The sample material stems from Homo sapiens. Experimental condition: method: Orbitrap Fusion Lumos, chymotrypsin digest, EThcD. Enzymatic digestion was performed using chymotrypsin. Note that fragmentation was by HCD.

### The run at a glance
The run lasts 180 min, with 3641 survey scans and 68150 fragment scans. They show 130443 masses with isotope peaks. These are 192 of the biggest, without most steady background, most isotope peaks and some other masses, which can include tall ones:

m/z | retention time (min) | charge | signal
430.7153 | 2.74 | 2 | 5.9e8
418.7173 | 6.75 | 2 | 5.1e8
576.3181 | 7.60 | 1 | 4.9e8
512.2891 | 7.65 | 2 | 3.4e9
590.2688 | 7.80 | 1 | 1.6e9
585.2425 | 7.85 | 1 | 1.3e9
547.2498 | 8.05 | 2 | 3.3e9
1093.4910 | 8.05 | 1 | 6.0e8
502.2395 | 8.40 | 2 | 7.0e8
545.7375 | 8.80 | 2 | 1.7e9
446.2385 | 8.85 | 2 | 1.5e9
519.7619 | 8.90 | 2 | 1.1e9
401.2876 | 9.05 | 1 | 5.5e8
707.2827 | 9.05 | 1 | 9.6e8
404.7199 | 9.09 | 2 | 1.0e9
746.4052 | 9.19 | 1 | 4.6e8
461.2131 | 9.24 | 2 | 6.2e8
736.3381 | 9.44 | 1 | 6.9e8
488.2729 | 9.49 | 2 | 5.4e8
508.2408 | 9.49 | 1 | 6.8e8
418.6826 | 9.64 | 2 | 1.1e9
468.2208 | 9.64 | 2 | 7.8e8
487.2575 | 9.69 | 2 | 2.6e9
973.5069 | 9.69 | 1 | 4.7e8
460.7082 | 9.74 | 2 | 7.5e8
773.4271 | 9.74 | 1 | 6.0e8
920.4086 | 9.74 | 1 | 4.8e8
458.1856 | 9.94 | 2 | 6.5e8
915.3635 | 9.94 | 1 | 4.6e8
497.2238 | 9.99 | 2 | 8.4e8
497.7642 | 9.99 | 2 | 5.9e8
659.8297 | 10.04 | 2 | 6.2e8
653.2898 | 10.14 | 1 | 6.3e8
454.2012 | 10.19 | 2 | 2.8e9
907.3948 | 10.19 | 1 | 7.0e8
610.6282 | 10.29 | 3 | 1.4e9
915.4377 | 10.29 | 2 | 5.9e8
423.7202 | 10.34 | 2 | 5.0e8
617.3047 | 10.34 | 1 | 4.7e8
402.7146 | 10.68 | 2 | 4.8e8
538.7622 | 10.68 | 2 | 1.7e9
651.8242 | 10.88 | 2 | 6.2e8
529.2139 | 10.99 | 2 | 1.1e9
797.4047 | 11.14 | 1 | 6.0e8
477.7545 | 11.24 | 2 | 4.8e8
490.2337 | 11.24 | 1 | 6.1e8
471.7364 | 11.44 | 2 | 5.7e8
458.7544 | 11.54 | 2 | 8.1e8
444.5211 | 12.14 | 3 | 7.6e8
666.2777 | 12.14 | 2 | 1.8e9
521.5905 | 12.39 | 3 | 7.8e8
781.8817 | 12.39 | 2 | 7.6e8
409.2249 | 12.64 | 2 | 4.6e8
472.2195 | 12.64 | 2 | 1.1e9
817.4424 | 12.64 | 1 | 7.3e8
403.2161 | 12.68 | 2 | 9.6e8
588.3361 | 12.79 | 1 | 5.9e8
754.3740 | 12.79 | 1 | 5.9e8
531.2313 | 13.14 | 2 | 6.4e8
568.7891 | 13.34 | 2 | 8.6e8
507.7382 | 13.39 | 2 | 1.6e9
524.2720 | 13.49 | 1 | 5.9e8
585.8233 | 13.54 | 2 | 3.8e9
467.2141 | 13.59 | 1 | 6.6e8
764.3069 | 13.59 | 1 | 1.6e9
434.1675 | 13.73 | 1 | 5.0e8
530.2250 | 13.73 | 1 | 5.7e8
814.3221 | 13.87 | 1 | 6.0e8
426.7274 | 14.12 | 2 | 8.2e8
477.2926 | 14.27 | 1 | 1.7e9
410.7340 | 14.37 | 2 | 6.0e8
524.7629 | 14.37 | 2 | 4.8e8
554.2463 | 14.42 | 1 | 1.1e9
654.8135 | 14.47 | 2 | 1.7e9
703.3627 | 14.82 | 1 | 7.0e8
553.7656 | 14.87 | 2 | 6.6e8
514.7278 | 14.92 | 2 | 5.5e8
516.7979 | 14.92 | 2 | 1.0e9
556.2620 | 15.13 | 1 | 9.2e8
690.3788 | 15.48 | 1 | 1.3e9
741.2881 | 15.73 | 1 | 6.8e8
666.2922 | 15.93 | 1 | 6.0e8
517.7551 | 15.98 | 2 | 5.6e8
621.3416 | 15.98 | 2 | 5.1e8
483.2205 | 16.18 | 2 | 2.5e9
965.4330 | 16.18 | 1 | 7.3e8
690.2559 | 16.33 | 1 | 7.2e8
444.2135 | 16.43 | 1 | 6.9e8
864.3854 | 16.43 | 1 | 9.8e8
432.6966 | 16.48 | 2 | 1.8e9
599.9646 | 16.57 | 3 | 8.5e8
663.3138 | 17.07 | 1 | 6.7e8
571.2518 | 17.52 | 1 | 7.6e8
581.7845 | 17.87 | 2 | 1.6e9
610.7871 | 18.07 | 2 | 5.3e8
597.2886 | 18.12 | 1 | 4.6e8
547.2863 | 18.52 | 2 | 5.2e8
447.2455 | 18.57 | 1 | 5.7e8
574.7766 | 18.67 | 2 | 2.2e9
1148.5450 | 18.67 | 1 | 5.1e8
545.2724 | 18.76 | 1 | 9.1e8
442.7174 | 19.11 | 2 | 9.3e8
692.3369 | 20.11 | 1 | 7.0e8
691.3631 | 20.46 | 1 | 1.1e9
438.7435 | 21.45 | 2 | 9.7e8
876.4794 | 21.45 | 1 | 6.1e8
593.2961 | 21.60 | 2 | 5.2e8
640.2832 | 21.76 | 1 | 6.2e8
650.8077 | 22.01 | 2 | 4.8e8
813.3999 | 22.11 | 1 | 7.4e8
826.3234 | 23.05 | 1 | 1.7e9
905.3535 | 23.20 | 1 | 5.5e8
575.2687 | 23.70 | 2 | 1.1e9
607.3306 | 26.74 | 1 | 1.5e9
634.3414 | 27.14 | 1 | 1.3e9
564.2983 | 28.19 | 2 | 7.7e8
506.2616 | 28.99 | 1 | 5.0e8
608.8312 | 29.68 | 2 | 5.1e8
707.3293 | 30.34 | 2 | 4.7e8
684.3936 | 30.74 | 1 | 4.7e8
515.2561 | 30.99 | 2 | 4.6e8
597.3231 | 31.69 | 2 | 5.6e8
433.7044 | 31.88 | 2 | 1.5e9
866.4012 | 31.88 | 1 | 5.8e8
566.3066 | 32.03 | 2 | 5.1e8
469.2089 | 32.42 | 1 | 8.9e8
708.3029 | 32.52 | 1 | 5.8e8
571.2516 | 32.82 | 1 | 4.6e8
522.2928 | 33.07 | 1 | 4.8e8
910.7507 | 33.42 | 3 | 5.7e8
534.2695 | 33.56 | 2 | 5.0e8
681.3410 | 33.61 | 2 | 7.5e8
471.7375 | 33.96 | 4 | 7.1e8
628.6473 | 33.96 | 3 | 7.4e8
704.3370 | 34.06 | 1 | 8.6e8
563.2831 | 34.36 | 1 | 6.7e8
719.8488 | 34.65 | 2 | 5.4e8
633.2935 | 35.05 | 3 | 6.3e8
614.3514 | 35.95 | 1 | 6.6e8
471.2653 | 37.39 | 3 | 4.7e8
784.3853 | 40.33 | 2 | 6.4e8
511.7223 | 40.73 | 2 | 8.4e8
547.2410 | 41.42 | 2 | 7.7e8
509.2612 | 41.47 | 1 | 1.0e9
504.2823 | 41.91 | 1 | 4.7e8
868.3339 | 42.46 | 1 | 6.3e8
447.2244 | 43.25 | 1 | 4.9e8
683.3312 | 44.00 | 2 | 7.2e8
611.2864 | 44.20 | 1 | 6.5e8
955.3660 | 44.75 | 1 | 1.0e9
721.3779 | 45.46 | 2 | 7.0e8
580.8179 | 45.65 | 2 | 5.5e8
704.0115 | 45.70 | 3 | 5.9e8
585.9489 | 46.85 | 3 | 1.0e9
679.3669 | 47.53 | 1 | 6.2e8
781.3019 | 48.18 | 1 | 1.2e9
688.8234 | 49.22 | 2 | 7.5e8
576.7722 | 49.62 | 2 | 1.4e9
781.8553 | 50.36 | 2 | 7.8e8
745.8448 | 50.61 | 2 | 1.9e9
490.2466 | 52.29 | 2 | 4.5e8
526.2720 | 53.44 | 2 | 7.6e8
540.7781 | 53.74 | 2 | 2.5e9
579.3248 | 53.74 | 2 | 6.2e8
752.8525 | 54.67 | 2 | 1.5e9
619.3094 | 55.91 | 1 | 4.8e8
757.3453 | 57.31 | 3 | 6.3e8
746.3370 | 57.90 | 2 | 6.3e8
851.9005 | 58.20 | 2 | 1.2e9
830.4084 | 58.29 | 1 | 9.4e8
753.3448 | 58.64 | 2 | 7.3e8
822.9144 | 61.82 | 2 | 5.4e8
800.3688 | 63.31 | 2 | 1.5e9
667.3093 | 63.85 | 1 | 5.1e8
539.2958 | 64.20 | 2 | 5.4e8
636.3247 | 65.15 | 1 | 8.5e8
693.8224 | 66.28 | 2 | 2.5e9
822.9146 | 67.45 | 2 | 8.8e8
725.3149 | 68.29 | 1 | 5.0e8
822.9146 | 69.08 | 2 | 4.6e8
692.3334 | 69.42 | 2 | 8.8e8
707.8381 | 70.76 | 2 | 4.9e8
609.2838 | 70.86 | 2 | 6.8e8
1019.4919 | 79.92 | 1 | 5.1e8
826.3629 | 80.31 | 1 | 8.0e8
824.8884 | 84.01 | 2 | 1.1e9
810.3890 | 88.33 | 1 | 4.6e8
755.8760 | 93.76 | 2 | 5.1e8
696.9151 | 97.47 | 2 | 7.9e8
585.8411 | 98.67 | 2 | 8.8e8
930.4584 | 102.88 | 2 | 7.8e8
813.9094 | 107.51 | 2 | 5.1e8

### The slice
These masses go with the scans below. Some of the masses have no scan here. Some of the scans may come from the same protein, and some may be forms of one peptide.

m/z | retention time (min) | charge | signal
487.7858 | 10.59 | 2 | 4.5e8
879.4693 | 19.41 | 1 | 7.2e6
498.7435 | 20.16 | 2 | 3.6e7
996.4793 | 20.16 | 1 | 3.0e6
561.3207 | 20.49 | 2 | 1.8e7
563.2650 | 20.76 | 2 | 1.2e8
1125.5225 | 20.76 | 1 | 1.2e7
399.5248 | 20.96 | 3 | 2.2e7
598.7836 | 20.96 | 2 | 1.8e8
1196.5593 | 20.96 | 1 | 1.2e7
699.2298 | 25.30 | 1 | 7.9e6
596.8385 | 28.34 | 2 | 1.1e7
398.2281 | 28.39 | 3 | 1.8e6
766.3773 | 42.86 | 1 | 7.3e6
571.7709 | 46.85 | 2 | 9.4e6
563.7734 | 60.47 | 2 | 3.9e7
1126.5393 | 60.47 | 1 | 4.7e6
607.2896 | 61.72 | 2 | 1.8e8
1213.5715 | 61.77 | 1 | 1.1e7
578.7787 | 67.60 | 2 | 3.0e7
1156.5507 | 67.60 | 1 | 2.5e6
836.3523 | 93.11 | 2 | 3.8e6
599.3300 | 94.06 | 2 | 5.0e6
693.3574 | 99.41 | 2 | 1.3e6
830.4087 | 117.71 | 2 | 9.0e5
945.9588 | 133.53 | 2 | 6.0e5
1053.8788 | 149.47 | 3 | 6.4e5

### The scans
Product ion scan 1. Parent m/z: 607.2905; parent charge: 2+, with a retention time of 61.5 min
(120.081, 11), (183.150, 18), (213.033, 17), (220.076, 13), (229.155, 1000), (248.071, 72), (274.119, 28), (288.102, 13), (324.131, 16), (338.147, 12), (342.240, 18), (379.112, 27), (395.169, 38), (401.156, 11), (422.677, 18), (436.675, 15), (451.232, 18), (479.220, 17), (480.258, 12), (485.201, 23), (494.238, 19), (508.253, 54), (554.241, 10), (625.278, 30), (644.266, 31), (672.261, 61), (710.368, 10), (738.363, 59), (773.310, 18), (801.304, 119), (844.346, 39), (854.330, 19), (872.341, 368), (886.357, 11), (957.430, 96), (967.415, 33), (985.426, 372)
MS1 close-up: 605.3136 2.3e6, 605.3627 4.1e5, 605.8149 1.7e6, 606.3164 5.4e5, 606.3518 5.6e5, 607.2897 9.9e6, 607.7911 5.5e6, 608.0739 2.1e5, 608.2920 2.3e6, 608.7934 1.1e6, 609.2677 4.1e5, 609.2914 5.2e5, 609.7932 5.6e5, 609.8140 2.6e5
Fragment annotation:
m/z 220.08: a2
m/z 229.16: y2
m/z 248.07: b2
m/z 324.13: internal GHE
m/z 338.15: internal HEA
m/z 342.24: y3
m/z 379.11: b3
m/z 395.17: internal GHEA
m/z 401.16: b7++
m/z 436.68: b8++
m/z 451.23: internal HEAL
m/z 644.27: a6
m/z 672.26: b6
m/z 773.31: a7
m/z 801.30: b7
m/z 844.35: a8
m/z 854.33: b8-H2O
m/z 872.34: b8
m/z 957.43: a9
m/z 967.42: b9-H2O
m/z 985.43: b9
Ranking: {"SC(cam)MVGHEALPL": "very strong"}
Protein: Immunoglobulin heavy constant alpha 1 (IGHA1, P01876) (or a close relative)

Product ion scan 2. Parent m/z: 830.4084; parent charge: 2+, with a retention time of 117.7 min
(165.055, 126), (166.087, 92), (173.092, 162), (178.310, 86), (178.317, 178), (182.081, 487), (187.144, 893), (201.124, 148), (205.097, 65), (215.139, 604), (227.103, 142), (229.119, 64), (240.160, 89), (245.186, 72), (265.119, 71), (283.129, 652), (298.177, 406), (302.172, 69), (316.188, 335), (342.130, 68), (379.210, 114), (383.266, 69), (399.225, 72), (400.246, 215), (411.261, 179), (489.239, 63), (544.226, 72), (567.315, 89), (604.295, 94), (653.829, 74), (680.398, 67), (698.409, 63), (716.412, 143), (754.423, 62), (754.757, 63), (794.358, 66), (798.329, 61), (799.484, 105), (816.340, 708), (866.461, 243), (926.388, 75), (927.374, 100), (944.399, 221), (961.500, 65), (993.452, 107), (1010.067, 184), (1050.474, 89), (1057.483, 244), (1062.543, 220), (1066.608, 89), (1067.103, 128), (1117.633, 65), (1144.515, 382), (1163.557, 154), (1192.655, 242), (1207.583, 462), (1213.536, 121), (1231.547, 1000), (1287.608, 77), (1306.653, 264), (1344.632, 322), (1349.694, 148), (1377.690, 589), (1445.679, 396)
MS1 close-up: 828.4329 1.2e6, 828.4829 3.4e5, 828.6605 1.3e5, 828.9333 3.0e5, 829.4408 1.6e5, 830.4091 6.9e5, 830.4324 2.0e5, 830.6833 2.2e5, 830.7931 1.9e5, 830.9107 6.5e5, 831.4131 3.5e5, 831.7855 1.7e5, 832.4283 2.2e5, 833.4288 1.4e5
Fragment annotation:
m/z 173.09: internal AT
m/z 182.08: y1
m/z 187.14: a2
m/z 201.12: internal IS
m/z 215.14: b2
m/z 227.10: internal PE
m/z 265.12: y2-H2O
m/z 283.13: y2
m/z 298.18: b3-H2O
m/z 302.17: internal TIS
m/z 316.19: b3
m/z 411.26: b4-H2O
m/z 698.41: b7-H2O
m/z 798.33: y7-H2O
m/z 816.34: y7
m/z 926.39: y8-H2O
m/z 927.37: y8-NH3
m/z 944.40: y8
m/z 1057.48: y9
m/z 1144.52: y10
m/z 1207.58: b11
m/z 1213.54: y11-H2O
m/z 1231.55: y11
m/z 1306.65: b12
m/z 1344.63: y12
m/z 1349.69: a13
m/z 1377.69: b13
m/z 1445.68: y13
Ranking: {"TLTISSLQPEDVATY and a sodium ion in place of a proton (+21.982 Da), position not fixed by the fragments": "strong"}
Protein: Immunoglobulin kappa variable 1-27 (IGKV1-27, A0A075B6S5) (or a close relative)

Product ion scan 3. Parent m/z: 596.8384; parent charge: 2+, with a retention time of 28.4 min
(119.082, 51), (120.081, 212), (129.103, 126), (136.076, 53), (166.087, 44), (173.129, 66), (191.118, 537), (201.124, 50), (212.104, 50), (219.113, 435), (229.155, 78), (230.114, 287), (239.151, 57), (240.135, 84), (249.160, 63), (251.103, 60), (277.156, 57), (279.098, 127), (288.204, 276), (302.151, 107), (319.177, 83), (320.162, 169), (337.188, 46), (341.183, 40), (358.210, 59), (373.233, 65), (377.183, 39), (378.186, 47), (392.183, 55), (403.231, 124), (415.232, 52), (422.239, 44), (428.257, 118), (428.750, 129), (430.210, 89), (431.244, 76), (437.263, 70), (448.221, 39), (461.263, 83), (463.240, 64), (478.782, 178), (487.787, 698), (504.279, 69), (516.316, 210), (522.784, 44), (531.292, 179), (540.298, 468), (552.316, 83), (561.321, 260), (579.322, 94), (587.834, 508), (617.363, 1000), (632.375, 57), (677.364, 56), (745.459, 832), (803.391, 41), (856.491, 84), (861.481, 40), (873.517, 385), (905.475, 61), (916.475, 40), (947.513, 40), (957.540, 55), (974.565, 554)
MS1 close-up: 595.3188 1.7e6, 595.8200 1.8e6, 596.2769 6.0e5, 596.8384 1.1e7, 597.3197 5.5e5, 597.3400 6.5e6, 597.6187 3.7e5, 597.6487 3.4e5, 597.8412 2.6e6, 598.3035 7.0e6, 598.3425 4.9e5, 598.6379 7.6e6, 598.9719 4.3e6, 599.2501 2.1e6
Fragment annotation:
m/z 120.08: imm. F
m/z 191.12: a2
m/z 212.10: internal TQ-H2O
m/z 219.11: b2
m/z 230.11: internal TQ
m/z 288.20: y2
m/z 302.15: b3-H2O
m/z 320.16: b3
m/z 358.21: internal TQK
m/z 373.23: y6++
m/z 377.18: internal FTQ
m/z 403.23: y3
m/z 428.26: y7-H2O++
m/z 428.75: y7-NH3++
m/z 430.21: b4-H2O
m/z 437.26: y7++
m/z 448.22: b4
m/z 478.78: y8-H2O++
m/z 487.79: y8++
m/z 516.32: y4
m/z 522.78: b9-NH3++
m/z 531.29: b9++
m/z 552.32: y9-H2O++
m/z 561.32: y9++
m/z 587.83: p-H2O++
m/z 617.36: y5
m/z 677.36: b6
m/z 745.46: y6
m/z 856.49: y7-NH3
m/z 873.52: y7
m/z 905.48: b8
m/z 957.54: y8-NH3
m/z 974.57: y8
Ranking: {"AFTQKTIDRL": "very strong"}
Protein: Immunoglobulin heavy constant alpha 1 (IGHA1, P01876) (or a close relative)

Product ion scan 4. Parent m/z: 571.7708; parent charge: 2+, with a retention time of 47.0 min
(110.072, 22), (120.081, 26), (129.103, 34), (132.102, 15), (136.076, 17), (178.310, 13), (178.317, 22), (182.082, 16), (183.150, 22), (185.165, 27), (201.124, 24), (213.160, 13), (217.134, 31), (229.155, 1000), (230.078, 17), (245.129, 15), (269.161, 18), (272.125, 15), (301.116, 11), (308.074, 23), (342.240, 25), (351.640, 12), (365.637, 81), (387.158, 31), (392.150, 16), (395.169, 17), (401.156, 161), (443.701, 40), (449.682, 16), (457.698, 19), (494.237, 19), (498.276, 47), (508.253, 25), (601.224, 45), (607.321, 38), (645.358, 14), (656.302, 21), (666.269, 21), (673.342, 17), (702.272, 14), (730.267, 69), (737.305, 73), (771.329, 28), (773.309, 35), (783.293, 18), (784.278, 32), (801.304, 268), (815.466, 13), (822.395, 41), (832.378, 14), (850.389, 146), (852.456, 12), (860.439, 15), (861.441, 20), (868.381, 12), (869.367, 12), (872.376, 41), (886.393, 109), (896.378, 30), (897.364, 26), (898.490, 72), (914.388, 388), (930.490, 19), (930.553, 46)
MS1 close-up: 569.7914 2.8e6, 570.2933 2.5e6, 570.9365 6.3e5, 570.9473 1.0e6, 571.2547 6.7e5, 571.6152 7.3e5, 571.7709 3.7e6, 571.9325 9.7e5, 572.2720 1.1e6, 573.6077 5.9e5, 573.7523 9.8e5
Compared with scan 1, the neutral mass is about 71.04 Da lighter. The peaks in common include that scan's y2 and y3. Shifted by that mass, divided by the ion's charge: scan 1's b3 to 308.07 (b2 here), b6 to 601.22 (b5 here), b7 to 730.27 (b6 here), b7++ to 365.64 (b6++ here), b8 to 801.30 (b7 here).
Fragment annotation:
m/z 110.07: imm. H
m/z 132.10: y1
m/z 229.16: y2
m/z 301.12: b5++
m/z 308.07: b2
m/z 342.24: y3
m/z 365.64: b6++
m/z 392.15: b7-H2O++
m/z 395.17: internal GHEA
m/z 401.16: b7++
m/z 457.70: b8++
m/z 601.22: b5
m/z 666.27: b6-CH4SO
m/z 702.27: a6
m/z 730.27: b6
m/z 737.31: b7-CH4SO
m/z 773.31: a7
m/z 783.29: b7-H2O
m/z 801.30: b7
m/z 850.39: b8-CH4SO
m/z 886.39: a8
m/z 896.38: b8-H2O
m/z 914.39: b8
Ranking: {"C(cam)M(ox)VGHEALPL": "very strong"}
Protein: Immunoglobulin heavy constant alpha 1 (IGHA1, P01876) (or a close relative)

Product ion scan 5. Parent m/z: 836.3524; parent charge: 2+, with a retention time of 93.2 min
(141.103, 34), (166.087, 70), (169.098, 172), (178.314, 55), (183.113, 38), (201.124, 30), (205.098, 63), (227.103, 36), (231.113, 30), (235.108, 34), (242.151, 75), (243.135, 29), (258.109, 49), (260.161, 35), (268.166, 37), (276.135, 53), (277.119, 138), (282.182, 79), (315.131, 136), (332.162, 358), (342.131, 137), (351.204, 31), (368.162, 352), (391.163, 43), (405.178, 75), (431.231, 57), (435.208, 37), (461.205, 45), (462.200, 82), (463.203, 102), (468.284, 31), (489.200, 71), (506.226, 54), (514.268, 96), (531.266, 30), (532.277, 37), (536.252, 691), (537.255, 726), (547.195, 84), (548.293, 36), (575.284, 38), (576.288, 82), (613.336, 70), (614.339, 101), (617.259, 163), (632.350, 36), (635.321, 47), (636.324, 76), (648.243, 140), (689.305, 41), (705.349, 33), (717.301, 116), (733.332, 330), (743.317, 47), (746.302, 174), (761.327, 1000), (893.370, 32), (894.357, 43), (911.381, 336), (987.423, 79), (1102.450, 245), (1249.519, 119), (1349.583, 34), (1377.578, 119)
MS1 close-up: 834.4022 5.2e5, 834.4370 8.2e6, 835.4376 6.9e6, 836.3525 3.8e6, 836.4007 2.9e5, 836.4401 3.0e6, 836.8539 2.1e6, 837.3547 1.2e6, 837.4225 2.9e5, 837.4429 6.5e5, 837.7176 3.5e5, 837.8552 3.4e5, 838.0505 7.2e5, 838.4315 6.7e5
Fragment annotation:
m/z 166.09: y1
m/z 277.12: y2-H2O
m/z 342.13: internal PED
m/z 391.16: internal DFQ
m/z 405.18: y3-H2O
m/z 489.20: internal PEDF
m/z 547.20: b4
m/z 617.26: internal PEDFQ
m/z 648.24: b5
m/z 733.33: a6
m/z 743.32: b6-H2O
m/z 746.30: internal PEDFQE
m/z 761.33: b6
m/z 893.37: y7-H2O
m/z 894.36: y7-NH3
m/z 911.38: y7
m/z 987.42: b8
m/z 1102.45: b9
m/z 1249.52: b10
m/z 1349.58: a11
m/z 1377.58: b11
Ranking: {"RC(cam)N(deam)DTIPEDFQEF": "strong"}
Protein: Thrombospondin-4 (THBS4, P35443)

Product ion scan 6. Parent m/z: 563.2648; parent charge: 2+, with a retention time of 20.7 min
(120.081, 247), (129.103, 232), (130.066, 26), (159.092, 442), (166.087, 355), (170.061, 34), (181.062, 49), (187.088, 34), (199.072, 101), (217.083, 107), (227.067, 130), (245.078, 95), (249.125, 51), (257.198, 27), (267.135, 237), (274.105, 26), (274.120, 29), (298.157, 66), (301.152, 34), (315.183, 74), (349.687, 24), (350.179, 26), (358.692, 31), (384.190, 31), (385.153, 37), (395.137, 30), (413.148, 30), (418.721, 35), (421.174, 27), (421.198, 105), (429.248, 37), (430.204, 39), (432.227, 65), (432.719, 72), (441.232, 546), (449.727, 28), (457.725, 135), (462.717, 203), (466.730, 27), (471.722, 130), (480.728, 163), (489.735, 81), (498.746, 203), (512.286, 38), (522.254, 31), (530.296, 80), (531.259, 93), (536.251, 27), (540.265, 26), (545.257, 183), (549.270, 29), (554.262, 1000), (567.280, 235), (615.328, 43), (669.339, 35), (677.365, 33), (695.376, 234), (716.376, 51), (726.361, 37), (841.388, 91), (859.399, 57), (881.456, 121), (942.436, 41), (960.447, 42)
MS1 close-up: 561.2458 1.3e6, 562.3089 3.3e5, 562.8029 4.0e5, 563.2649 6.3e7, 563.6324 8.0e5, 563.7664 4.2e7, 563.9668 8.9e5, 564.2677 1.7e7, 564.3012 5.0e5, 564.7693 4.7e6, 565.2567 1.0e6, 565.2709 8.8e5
Fragment annotation:
m/z 120.08: imm. F
m/z 159.09: imm. W
m/z 166.09: y1
m/z 217.08: a2
m/z 227.07: b2-H2O
m/z 245.08: b2
m/z 249.13: y2-H2O
m/z 257.20: internal KK
m/z 267.14: y2
m/z 274.11: internal GDT
m/z 301.15: internal KGD
m/z 315.18: internal WK
m/z 413.15: b3-H2O
m/z 421.17: y4-H2O
m/z 421.20: b7-H2O++
m/z 429.25: internal KKGD
m/z 430.20: b7++
m/z 432.23: y7-H2O++
m/z 432.72: y7-NH3++
m/z 441.23: y7++
m/z 471.72: b8-H2O++
m/z 480.73: b8++
m/z 498.75: y8++
m/z 549.27: y5-H2O
m/z 554.26: p-H2O++
m/z 567.28: y5
m/z 669.34: b5-H2O
m/z 677.37: y6-H2O
m/z 695.38: y6
m/z 726.36: b6-H2O
m/z 841.39: b7-H2O
m/z 859.40: b7
m/z 881.46: y7
m/z 942.44: b8-H2O
m/z 960.45: b8
Ranking: {"EDWKKGDTF": "very strong"}
Protein: Immunoglobulin heavy constant alpha 1 (IGHA1, P01876)

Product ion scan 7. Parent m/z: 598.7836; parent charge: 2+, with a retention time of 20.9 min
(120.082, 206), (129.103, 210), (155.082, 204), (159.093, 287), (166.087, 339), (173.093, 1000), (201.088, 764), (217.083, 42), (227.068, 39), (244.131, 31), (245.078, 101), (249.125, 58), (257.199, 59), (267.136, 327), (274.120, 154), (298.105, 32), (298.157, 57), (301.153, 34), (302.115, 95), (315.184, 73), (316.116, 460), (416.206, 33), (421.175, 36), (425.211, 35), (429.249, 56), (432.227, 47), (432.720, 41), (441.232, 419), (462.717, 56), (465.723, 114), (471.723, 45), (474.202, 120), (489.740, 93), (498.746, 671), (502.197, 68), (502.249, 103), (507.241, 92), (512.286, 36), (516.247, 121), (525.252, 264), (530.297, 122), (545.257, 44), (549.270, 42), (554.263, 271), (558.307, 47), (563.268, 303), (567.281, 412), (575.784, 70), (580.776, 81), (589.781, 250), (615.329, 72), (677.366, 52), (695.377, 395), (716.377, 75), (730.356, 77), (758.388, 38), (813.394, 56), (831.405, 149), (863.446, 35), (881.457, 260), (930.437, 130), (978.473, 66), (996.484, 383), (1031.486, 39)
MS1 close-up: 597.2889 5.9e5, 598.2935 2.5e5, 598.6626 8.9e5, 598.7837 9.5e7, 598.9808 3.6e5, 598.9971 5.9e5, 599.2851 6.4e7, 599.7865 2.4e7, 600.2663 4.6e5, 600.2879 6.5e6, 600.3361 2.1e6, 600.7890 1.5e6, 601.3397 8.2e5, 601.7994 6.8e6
Compared with scan 6, this peptide measures about 71.04 Da heavier. Recurring here: that scan's y1, y2, y5, y6, y7, y7++ and y8++. Moved by the same mass, divided by the ion's charge: scan 6's b2 to 316.12 (b3 here), b7 to 930.44 (b8 here), b7++ to 465.72 (b8++ here), b8 to 1031.49 (b9 here), b8++ to 516.25 (b9++ here).
Fragment annotation:
m/z 120.08: imm. F
m/z 159.09: imm. W
m/z 166.09: y1
m/z 173.09: a2
m/z 201.09: b2
m/z 217.08: internal DT
m/z 227.07: internal ED-H2O
m/z 245.08: internal ED
m/z 249.13: y2-H2O
m/z 257.20: internal KK
m/z 267.14: y2
m/z 274.12: internal DW-CO
m/z 298.11: b3-H2O
m/z 301.15: internal KGD
m/z 302.12: internal DW
m/z 315.18: internal WK
m/z 316.12: b3
m/z 421.18: y4-H2O
m/z 429.25: internal KKGD
m/z 432.23: y7-H2O++
m/z 432.72: y7-NH3++
m/z 441.23: y7++
m/z 465.72: b8++
m/z 474.20: a4
m/z 489.74: y8-H2O++
m/z 498.75: y8++
m/z 502.20: b4
m/z 507.24: b9-H2O++
m/z 516.25: b9++
m/z 549.27: y5-H2O
m/z 554.26: y9-H2O++
m/z 558.31: internal DWKK
m/z 563.27: y9++
m/z 567.28: y5
m/z 589.78: p-H2O++
m/z 677.37: y6-H2O
m/z 695.38: y6
m/z 758.39: b6
m/z 863.45: y7-H2O
m/z 881.46: y7
m/z 930.44: b8
m/z 978.47: y8-H2O
m/z 996.48: y8
m/z 1031.49: b9
Ranking: {"AEDWKKGDTF": "very strong"}
Protein: Immunoglobulin heavy constant alpha 1 (IGHA1, P01876)

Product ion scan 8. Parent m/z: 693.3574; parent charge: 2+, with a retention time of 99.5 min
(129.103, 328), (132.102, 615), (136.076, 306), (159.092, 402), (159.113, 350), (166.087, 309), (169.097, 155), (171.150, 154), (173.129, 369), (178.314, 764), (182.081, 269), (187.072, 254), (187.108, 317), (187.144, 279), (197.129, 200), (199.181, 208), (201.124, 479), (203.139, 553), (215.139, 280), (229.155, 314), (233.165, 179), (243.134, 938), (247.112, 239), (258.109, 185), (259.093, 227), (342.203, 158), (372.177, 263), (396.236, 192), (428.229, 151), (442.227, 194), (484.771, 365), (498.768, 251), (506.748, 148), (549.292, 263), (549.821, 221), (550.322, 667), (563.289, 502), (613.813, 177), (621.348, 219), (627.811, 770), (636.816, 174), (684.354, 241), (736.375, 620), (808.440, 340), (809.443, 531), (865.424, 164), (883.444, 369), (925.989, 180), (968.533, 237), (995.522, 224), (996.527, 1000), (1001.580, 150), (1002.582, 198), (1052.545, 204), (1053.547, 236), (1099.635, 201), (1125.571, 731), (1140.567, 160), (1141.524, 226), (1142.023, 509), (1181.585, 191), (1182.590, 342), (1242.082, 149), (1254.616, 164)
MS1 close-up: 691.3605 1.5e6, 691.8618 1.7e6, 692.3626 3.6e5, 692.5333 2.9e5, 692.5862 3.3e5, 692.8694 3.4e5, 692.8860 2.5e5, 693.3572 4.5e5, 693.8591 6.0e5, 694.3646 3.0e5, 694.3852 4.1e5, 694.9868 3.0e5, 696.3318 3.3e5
Fragment annotation:
m/z 132.10: y1
m/z 243.13: y2-H2O
m/z 372.18: y3-H2O
m/z 396.24: b3
m/z 442.23: b7++
m/z 498.77: b8++
m/z 563.29: b9++
m/z 621.35: b5
m/z 627.81: b10++
m/z 684.35: p-H2O++
m/z 736.38: b6
m/z 883.44: b7
m/z 968.53: a8
m/z 996.53: b8
m/z 1125.57: b9
m/z 1254.62: b10
Ranking: {"(pyro)-QRKPQDFLEEL": "very strong"}
Protein: Thrombospondin-4 (THBS4, P35443)

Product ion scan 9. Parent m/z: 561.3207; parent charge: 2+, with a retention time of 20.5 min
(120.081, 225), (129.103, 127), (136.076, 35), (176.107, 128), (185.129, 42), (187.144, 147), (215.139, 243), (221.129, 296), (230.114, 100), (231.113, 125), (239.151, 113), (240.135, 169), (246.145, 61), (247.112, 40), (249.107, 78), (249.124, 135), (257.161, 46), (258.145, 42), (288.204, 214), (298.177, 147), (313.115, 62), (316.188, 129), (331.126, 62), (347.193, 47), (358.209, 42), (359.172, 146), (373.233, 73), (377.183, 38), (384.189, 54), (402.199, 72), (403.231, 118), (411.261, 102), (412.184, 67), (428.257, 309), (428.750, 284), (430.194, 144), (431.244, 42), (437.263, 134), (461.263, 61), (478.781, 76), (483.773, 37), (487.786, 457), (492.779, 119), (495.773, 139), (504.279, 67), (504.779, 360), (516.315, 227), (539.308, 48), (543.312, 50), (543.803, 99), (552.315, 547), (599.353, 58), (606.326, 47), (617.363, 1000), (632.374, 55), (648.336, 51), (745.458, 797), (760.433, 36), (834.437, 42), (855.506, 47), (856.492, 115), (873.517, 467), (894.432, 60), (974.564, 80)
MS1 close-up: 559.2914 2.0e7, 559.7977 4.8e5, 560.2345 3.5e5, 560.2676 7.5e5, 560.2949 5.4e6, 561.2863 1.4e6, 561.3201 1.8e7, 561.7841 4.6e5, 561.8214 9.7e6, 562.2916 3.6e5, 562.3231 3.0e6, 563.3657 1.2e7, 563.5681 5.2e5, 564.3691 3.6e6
Against scan 3, the neutral mass is about 71.04 Da lighter. Recurring here: scan 3's y4, y5, y6, y6++, y7, y7++, y8 and y8++. Shifted by that mass, divided by the ion's charge: that scan's b3 to 249.12 (b2 here), b4 to 377.18 (b3 here), b6 to 606.33 (b5 here), b8 to 834.44 (b7 here), b9++ to 495.77 (b8++ here).
Fragment annotation:
m/z 120.08: imm. F
m/z 187.14: internal TI-CO
m/z 215.14: internal TI
m/z 221.13: a2
m/z 230.11: internal TQ
m/z 231.11: b2-H2O
m/z 249.12: b2
m/z 257.16: internal QK
m/z 288.20: y2
m/z 358.21: internal TQK
m/z 359.17: b3-H2O
m/z 373.23: y6++
m/z 377.18: b3
m/z 403.23: y3
m/z 428.26: y7-H2O++
m/z 428.75: y7-NH3++
m/z 437.26: y7++
m/z 478.78: y8-H2O++
m/z 487.79: y8++
m/z 495.77: b8++
m/z 516.32: y4
m/z 552.32: p-H2O++
m/z 599.35: y5-H2O
m/z 606.33: b5
m/z 617.36: y5
m/z 745.46: y6
m/z 834.44: b7
m/z 855.51: y7-H2O
m/z 856.49: y7-NH3
m/z 873.52: y7
m/z 974.56: y8
Ranking: {"FTQKTIDRL": "very strong"}
Protein: Immunoglobulin heavy constant alpha 1 (IGHA1, P01876) (or a close relative)

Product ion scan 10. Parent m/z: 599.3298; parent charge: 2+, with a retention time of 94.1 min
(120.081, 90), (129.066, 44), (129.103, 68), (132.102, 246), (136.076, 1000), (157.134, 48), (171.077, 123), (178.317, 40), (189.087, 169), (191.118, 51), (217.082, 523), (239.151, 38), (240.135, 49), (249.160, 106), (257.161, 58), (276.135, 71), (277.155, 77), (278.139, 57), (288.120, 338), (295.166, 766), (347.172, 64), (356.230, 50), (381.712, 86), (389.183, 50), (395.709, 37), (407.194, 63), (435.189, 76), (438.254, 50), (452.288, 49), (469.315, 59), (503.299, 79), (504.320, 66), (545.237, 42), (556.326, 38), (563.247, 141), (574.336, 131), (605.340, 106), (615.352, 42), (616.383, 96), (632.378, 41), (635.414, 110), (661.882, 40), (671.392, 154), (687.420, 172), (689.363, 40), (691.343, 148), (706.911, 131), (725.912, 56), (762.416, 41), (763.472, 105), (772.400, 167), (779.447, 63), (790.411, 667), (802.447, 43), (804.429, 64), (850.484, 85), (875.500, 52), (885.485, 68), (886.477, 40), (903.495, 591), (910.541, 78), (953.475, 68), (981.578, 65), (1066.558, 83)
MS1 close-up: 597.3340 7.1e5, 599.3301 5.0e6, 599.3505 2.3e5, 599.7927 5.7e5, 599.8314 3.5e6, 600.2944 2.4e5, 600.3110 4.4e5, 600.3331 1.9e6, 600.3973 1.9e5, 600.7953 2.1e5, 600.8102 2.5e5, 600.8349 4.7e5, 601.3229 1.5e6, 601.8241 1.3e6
Fragment annotation: none
Ranking: not identified

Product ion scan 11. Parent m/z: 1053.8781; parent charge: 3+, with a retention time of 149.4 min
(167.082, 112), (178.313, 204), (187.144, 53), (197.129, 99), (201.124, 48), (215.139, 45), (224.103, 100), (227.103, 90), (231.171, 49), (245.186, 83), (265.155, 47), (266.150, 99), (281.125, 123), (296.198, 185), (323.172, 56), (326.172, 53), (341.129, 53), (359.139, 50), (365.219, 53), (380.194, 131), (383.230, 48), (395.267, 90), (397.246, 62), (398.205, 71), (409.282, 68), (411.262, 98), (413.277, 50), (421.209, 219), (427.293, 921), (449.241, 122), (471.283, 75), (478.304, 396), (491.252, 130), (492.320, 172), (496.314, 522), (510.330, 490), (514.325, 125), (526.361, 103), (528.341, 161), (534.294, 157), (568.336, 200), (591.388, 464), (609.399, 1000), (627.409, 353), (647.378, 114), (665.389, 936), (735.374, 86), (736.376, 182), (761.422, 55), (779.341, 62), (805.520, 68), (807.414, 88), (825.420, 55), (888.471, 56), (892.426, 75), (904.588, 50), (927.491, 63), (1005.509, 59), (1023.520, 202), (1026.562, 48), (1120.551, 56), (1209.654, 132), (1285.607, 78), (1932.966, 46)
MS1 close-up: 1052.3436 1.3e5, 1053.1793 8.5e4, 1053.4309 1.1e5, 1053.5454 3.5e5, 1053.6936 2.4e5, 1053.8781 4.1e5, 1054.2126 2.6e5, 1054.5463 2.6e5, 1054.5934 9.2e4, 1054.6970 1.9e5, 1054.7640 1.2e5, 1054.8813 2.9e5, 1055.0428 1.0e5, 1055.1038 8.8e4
Fragment annotation: none
Ranking: unassigned

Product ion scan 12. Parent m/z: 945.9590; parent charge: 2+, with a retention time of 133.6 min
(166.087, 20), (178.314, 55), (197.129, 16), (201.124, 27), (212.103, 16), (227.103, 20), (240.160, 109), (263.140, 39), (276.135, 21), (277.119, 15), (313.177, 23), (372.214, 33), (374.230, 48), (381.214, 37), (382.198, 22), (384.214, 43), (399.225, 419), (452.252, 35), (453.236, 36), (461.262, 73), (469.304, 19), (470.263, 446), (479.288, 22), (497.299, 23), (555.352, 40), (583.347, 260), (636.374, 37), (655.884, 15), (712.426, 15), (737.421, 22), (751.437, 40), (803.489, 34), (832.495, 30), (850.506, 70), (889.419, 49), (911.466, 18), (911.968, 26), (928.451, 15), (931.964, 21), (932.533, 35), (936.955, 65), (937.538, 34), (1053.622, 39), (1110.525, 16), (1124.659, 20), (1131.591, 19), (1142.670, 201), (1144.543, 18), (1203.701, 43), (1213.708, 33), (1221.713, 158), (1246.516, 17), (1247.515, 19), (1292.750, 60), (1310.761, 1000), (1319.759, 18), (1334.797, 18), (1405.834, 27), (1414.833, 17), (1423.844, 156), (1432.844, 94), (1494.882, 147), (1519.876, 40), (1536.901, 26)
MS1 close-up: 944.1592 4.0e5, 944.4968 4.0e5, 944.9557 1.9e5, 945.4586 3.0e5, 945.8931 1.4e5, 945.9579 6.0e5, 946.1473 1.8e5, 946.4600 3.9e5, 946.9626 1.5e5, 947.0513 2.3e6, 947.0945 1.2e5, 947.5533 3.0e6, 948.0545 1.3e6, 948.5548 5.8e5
Fragment annotation: none
Ranking: unassigned

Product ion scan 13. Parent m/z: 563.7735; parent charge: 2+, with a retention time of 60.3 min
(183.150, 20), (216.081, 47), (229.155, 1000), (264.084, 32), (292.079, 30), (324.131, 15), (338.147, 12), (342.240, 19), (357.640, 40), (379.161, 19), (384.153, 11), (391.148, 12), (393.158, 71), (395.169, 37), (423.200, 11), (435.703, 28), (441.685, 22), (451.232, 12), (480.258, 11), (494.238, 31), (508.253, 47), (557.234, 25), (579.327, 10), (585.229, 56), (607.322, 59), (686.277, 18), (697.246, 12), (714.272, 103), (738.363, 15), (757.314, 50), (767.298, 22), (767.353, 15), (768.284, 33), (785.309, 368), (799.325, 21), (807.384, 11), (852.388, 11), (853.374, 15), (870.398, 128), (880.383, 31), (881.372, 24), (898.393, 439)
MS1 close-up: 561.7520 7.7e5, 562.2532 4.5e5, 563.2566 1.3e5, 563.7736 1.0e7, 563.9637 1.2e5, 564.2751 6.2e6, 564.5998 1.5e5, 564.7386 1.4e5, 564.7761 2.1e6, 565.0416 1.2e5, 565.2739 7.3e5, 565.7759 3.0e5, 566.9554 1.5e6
Relative to scan 4, the neutral mass is about 15.99 Da lighter. The peaks in common include scan 4's y2 and y3. Shifted by that mass, divided by the ion's charge: that scan's b2 to 292.08, b5 to 585.23, b6 to 714.27, b6++ to 357.64, b7 to 785.31.
Fragment annotation:
m/z 229.16: y2
m/z 264.08: a2
m/z 292.08: b2
m/z 324.13: internal GHE
m/z 338.15: internal HEA
m/z 342.24: y3
m/z 357.64: b6++
m/z 384.15: b7-H2O++
m/z 391.15: b3
m/z 393.16: b7++
m/z 395.17: internal GHEA
m/z 423.20: internal VGHE
m/z 451.23: internal HEAL
m/z 557.23: a5
m/z 585.23: b5
m/z 686.28: a6
m/z 714.27: b6
m/z 757.31: a7
m/z 767.30: b7-H2O
m/z 785.31: b7
m/z 870.40: a8
m/z 880.38: b8-H2O
m/z 898.39: b8
Ranking: {"C(cam)MVGHEALPL": "very strong"}
Protein: Immunoglobulin heavy constant alpha 1 (IGHA1, P01876) (or a close relative)

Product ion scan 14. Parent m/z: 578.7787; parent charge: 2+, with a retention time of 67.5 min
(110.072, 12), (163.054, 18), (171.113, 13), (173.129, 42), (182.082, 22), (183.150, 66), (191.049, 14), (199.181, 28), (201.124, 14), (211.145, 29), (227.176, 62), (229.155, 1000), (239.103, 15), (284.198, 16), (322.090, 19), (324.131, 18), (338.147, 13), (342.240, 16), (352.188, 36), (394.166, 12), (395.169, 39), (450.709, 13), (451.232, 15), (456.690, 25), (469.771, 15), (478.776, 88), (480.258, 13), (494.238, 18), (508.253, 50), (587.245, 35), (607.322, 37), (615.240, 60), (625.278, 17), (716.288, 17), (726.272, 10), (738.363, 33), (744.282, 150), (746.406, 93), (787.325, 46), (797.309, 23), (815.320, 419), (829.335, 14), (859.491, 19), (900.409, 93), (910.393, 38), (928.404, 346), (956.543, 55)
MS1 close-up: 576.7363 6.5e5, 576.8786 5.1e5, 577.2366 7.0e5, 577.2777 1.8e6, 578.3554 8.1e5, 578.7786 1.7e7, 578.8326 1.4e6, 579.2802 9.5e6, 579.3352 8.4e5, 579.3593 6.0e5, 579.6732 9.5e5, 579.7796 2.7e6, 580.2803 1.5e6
Relative to scan 1, the neutral mass is about 57.02 Da lighter. Recurring here: that scan's y2 and y3. Moved by the same mass: scan 1's b2 to 191.05, b3 to 322.09, b6 to 615.24, b7 to 744.28, b8 to 815.32.
Fragment annotation:
m/z 110.07: imm. H
m/z 163.05: a2
m/z 191.05: b2
m/z 211.15: y2-H2O
m/z 229.16: y2
m/z 322.09: b3
m/z 324.13: internal GHE
m/z 338.15: internal HEA
m/z 342.24: y3
m/z 395.17: internal GHEA
m/z 451.23: internal HEAL
m/z 587.25: a6
m/z 615.24: b6
m/z 716.29: a7
m/z 726.27: b7-H2O
m/z 744.28: b7
m/z 787.33: a8
m/z 797.31: b8-H2O
m/z 815.32: b8
m/z 900.41: a9
m/z 910.39: b9-H2O
m/z 928.40: b9
Ranking: {"SCMVGHEALPL": "very strong"}
Protein: Immunoglobulin heavy constant alpha 1 (IGHA1, P01876) (or a close relative)

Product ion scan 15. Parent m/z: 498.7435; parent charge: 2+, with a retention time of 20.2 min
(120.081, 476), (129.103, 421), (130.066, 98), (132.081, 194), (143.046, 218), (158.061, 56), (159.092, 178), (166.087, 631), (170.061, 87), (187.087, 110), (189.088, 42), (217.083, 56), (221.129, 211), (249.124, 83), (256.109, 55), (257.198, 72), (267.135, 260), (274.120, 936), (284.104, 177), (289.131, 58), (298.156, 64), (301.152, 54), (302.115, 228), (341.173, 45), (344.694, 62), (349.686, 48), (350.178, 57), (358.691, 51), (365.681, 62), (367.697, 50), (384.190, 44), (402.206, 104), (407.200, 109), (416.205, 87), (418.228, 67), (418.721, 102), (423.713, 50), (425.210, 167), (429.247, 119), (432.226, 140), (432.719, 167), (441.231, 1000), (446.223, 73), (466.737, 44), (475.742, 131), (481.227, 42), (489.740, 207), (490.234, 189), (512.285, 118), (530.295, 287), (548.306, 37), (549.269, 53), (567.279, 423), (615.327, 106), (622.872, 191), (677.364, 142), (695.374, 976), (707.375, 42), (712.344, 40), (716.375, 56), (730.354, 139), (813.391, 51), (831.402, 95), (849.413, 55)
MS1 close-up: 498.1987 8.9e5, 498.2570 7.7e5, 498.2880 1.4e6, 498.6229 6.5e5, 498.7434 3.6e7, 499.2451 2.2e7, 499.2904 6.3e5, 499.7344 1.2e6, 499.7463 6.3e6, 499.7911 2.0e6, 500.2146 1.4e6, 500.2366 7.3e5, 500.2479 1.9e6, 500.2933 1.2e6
Relative to scan 6, this peptide measures about 129.04 Da lighter. Shared peaks include scan 6's y1, y2, y5, y6 and y7++. Shifted by that mass, divided by the ion's charge: scan 6's b7 to 730.35 (b6 here), b7++ to 365.68 (b6++ here), b8 to 831.40 (b7 here), b8++ to 416.21 (b7++ here).
Fragment annotation:
m/z 120.08: imm. F
m/z 159.09: imm. W
m/z 166.09: y1
m/z 189.09: internal DT-CO
m/z 217.08: internal DT
m/z 249.12: y2-H2O
m/z 257.20: internal KK
m/z 267.14: y2
m/z 274.12: a2
m/z 284.10: b2-H2O
m/z 301.15: internal KGD
m/z 302.12: b2
m/z 365.68: b6++
m/z 407.20: b7-H2O++
m/z 416.21: b7++
m/z 429.25: internal KKGD
m/z 432.23: y7-H2O++
m/z 432.72: y7-NH3++
m/z 441.23: y7++
m/z 489.74: p-H2O++
m/z 490.23: p-NH3++
m/z 549.27: y5-H2O
m/z 567.28: y5
m/z 615.33: b5
m/z 677.36: y6-H2O
m/z 695.37: y6
m/z 712.34: b6-H2O
m/z 730.35: b6
m/z 813.39: b7-H2O
m/z 831.40: b7
Ranking: {"DWKKGDTF": "very strong"}
Protein: Immunoglobulin heavy constant alpha 1 (IGHA1, P01876)

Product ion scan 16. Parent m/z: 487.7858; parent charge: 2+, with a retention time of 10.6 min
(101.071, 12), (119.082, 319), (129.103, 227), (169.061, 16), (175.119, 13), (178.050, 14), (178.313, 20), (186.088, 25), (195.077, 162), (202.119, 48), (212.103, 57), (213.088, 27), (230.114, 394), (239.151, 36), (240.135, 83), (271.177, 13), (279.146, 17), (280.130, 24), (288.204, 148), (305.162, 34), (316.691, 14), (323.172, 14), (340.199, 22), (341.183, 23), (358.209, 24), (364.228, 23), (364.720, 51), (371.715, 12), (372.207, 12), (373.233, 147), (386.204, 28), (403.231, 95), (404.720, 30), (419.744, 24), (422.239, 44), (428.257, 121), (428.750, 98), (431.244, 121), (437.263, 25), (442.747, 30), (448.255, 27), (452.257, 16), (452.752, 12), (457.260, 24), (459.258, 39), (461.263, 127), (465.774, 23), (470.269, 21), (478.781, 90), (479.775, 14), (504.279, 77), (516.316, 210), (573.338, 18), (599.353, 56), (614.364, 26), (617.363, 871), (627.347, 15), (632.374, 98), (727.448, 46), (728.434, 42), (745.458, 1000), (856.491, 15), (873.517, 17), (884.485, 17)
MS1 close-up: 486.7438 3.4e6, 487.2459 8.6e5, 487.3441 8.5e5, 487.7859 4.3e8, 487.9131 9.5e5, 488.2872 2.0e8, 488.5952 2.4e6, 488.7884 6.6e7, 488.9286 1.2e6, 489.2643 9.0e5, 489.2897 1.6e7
Against scan 9, the neutral mass is about 147.07 Da lighter. Recurring here: that scan's y2, y3, y4, y5, y6, y6++, y7 and y7++. Moved by the same mass, divided by the ion's charge: scan 9's b3 to 230.11 (b2 here), b5 to 459.26 (b4 here), b8++ to 422.24 (b7++ here).
Fragment annotation:
m/z 101.07: imm. Q
m/z 202.12: a2
m/z 212.10: b2-H2O
m/z 213.09: b2-NH3
m/z 230.11: b2
m/z 271.18: y2-NH3
m/z 288.20: y2
m/z 340.20: b3-H2O
m/z 341.18: b3-NH3
m/z 358.21: b3
m/z 364.23: y6-H2O++
m/z 364.72: y6-NH3++
m/z 373.23: y6++
m/z 386.20: y3-NH3
m/z 403.23: y3
m/z 422.24: b7++
m/z 428.26: y7-H2O++
m/z 428.75: y7-NH3++
m/z 437.26: y7++
m/z 459.26: b4
m/z 478.78: p-H2O++
m/z 516.32: y4
m/z 599.35: y5-H2O
m/z 617.36: y5
m/z 727.45: y6-H2O
m/z 728.43: y6-NH3
m/z 745.46: y6
m/z 856.49: y7-NH3
m/z 873.52: y7
Ranking: {"TQKTIDRL": "very strong"}
Protein: Immunoglobulin heavy constant alpha 1 (IGHA1, P01876) (or a close relative)

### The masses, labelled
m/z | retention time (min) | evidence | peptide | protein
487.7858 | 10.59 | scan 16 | TQKTIDRL | IGHA1 (or a close relative)
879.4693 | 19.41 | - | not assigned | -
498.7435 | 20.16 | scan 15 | DWKKGDTF | IGHA1
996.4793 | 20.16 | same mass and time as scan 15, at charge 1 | DWKKGDTF | IGHA1
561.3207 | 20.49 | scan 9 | FTQKTIDRL | IGHA1 (or a close relative)
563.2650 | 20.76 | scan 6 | EDWKKGDTF | IGHA1
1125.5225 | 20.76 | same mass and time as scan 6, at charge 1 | EDWKKGDTF | IGHA1
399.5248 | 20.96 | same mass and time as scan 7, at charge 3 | AEDWKKGDTF | IGHA1
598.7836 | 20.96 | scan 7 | AEDWKKGDTF | IGHA1
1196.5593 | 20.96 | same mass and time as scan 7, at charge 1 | AEDWKKGDTF | IGHA1
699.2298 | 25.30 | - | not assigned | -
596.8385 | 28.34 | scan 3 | AFTQKTIDRL | IGHA1 (or a close relative)
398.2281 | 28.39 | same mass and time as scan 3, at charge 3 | AFTQKTIDRL | IGHA1 (or a close relative)
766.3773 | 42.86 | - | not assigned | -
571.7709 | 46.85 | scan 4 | C(cam)M(ox)VGHEALPL | IGHA1 (or a close relative)
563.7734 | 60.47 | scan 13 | C(cam)MVGHEALPL | IGHA1 (or a close relative)
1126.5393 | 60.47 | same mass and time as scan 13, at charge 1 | C(cam)MVGHEALPL | IGHA1 (or a close relative)
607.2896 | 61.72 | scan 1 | SC(cam)MVGHEALPL | IGHA1 (or a close relative)
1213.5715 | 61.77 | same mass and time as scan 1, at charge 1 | SC(cam)MVGHEALPL | IGHA1 (or a close relative)
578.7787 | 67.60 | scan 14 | SCMVGHEALPL | IGHA1 (or a close relative)
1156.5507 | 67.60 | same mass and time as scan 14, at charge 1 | SCMVGHEALPL | IGHA1 (or a close relative)
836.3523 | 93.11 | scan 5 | RC(cam)N(deam)DTIPEDFQEF | THBS4
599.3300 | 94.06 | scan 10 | not assigned | -
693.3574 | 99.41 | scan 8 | (pyro)-QRKPQDFLEEL | THBS4
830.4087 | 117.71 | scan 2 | TLTISSLQPEDVATY + a sodium ion in place of a proton (+21.982 Da) (site open) | IGKV1-27 (or a close relative)
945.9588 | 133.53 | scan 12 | not assigned | -
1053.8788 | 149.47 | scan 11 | not assigned | -

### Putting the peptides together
- Scans 1, 3, 4, 6, 7, 9, 13, 14, 15 and 16: 8 peptides of Immunoglobulin heavy constant alpha 1 (IGHA1, P01876). These scans cover residues 302-332 of its 398 residues. 5 of the peptides could also come from a close relative.
- Scans 5 and 8: 2 peptides of Thrombospondin-4 (THBS4, P35443). These scans cover residues 176-186 and 939-951 of its 961 residues.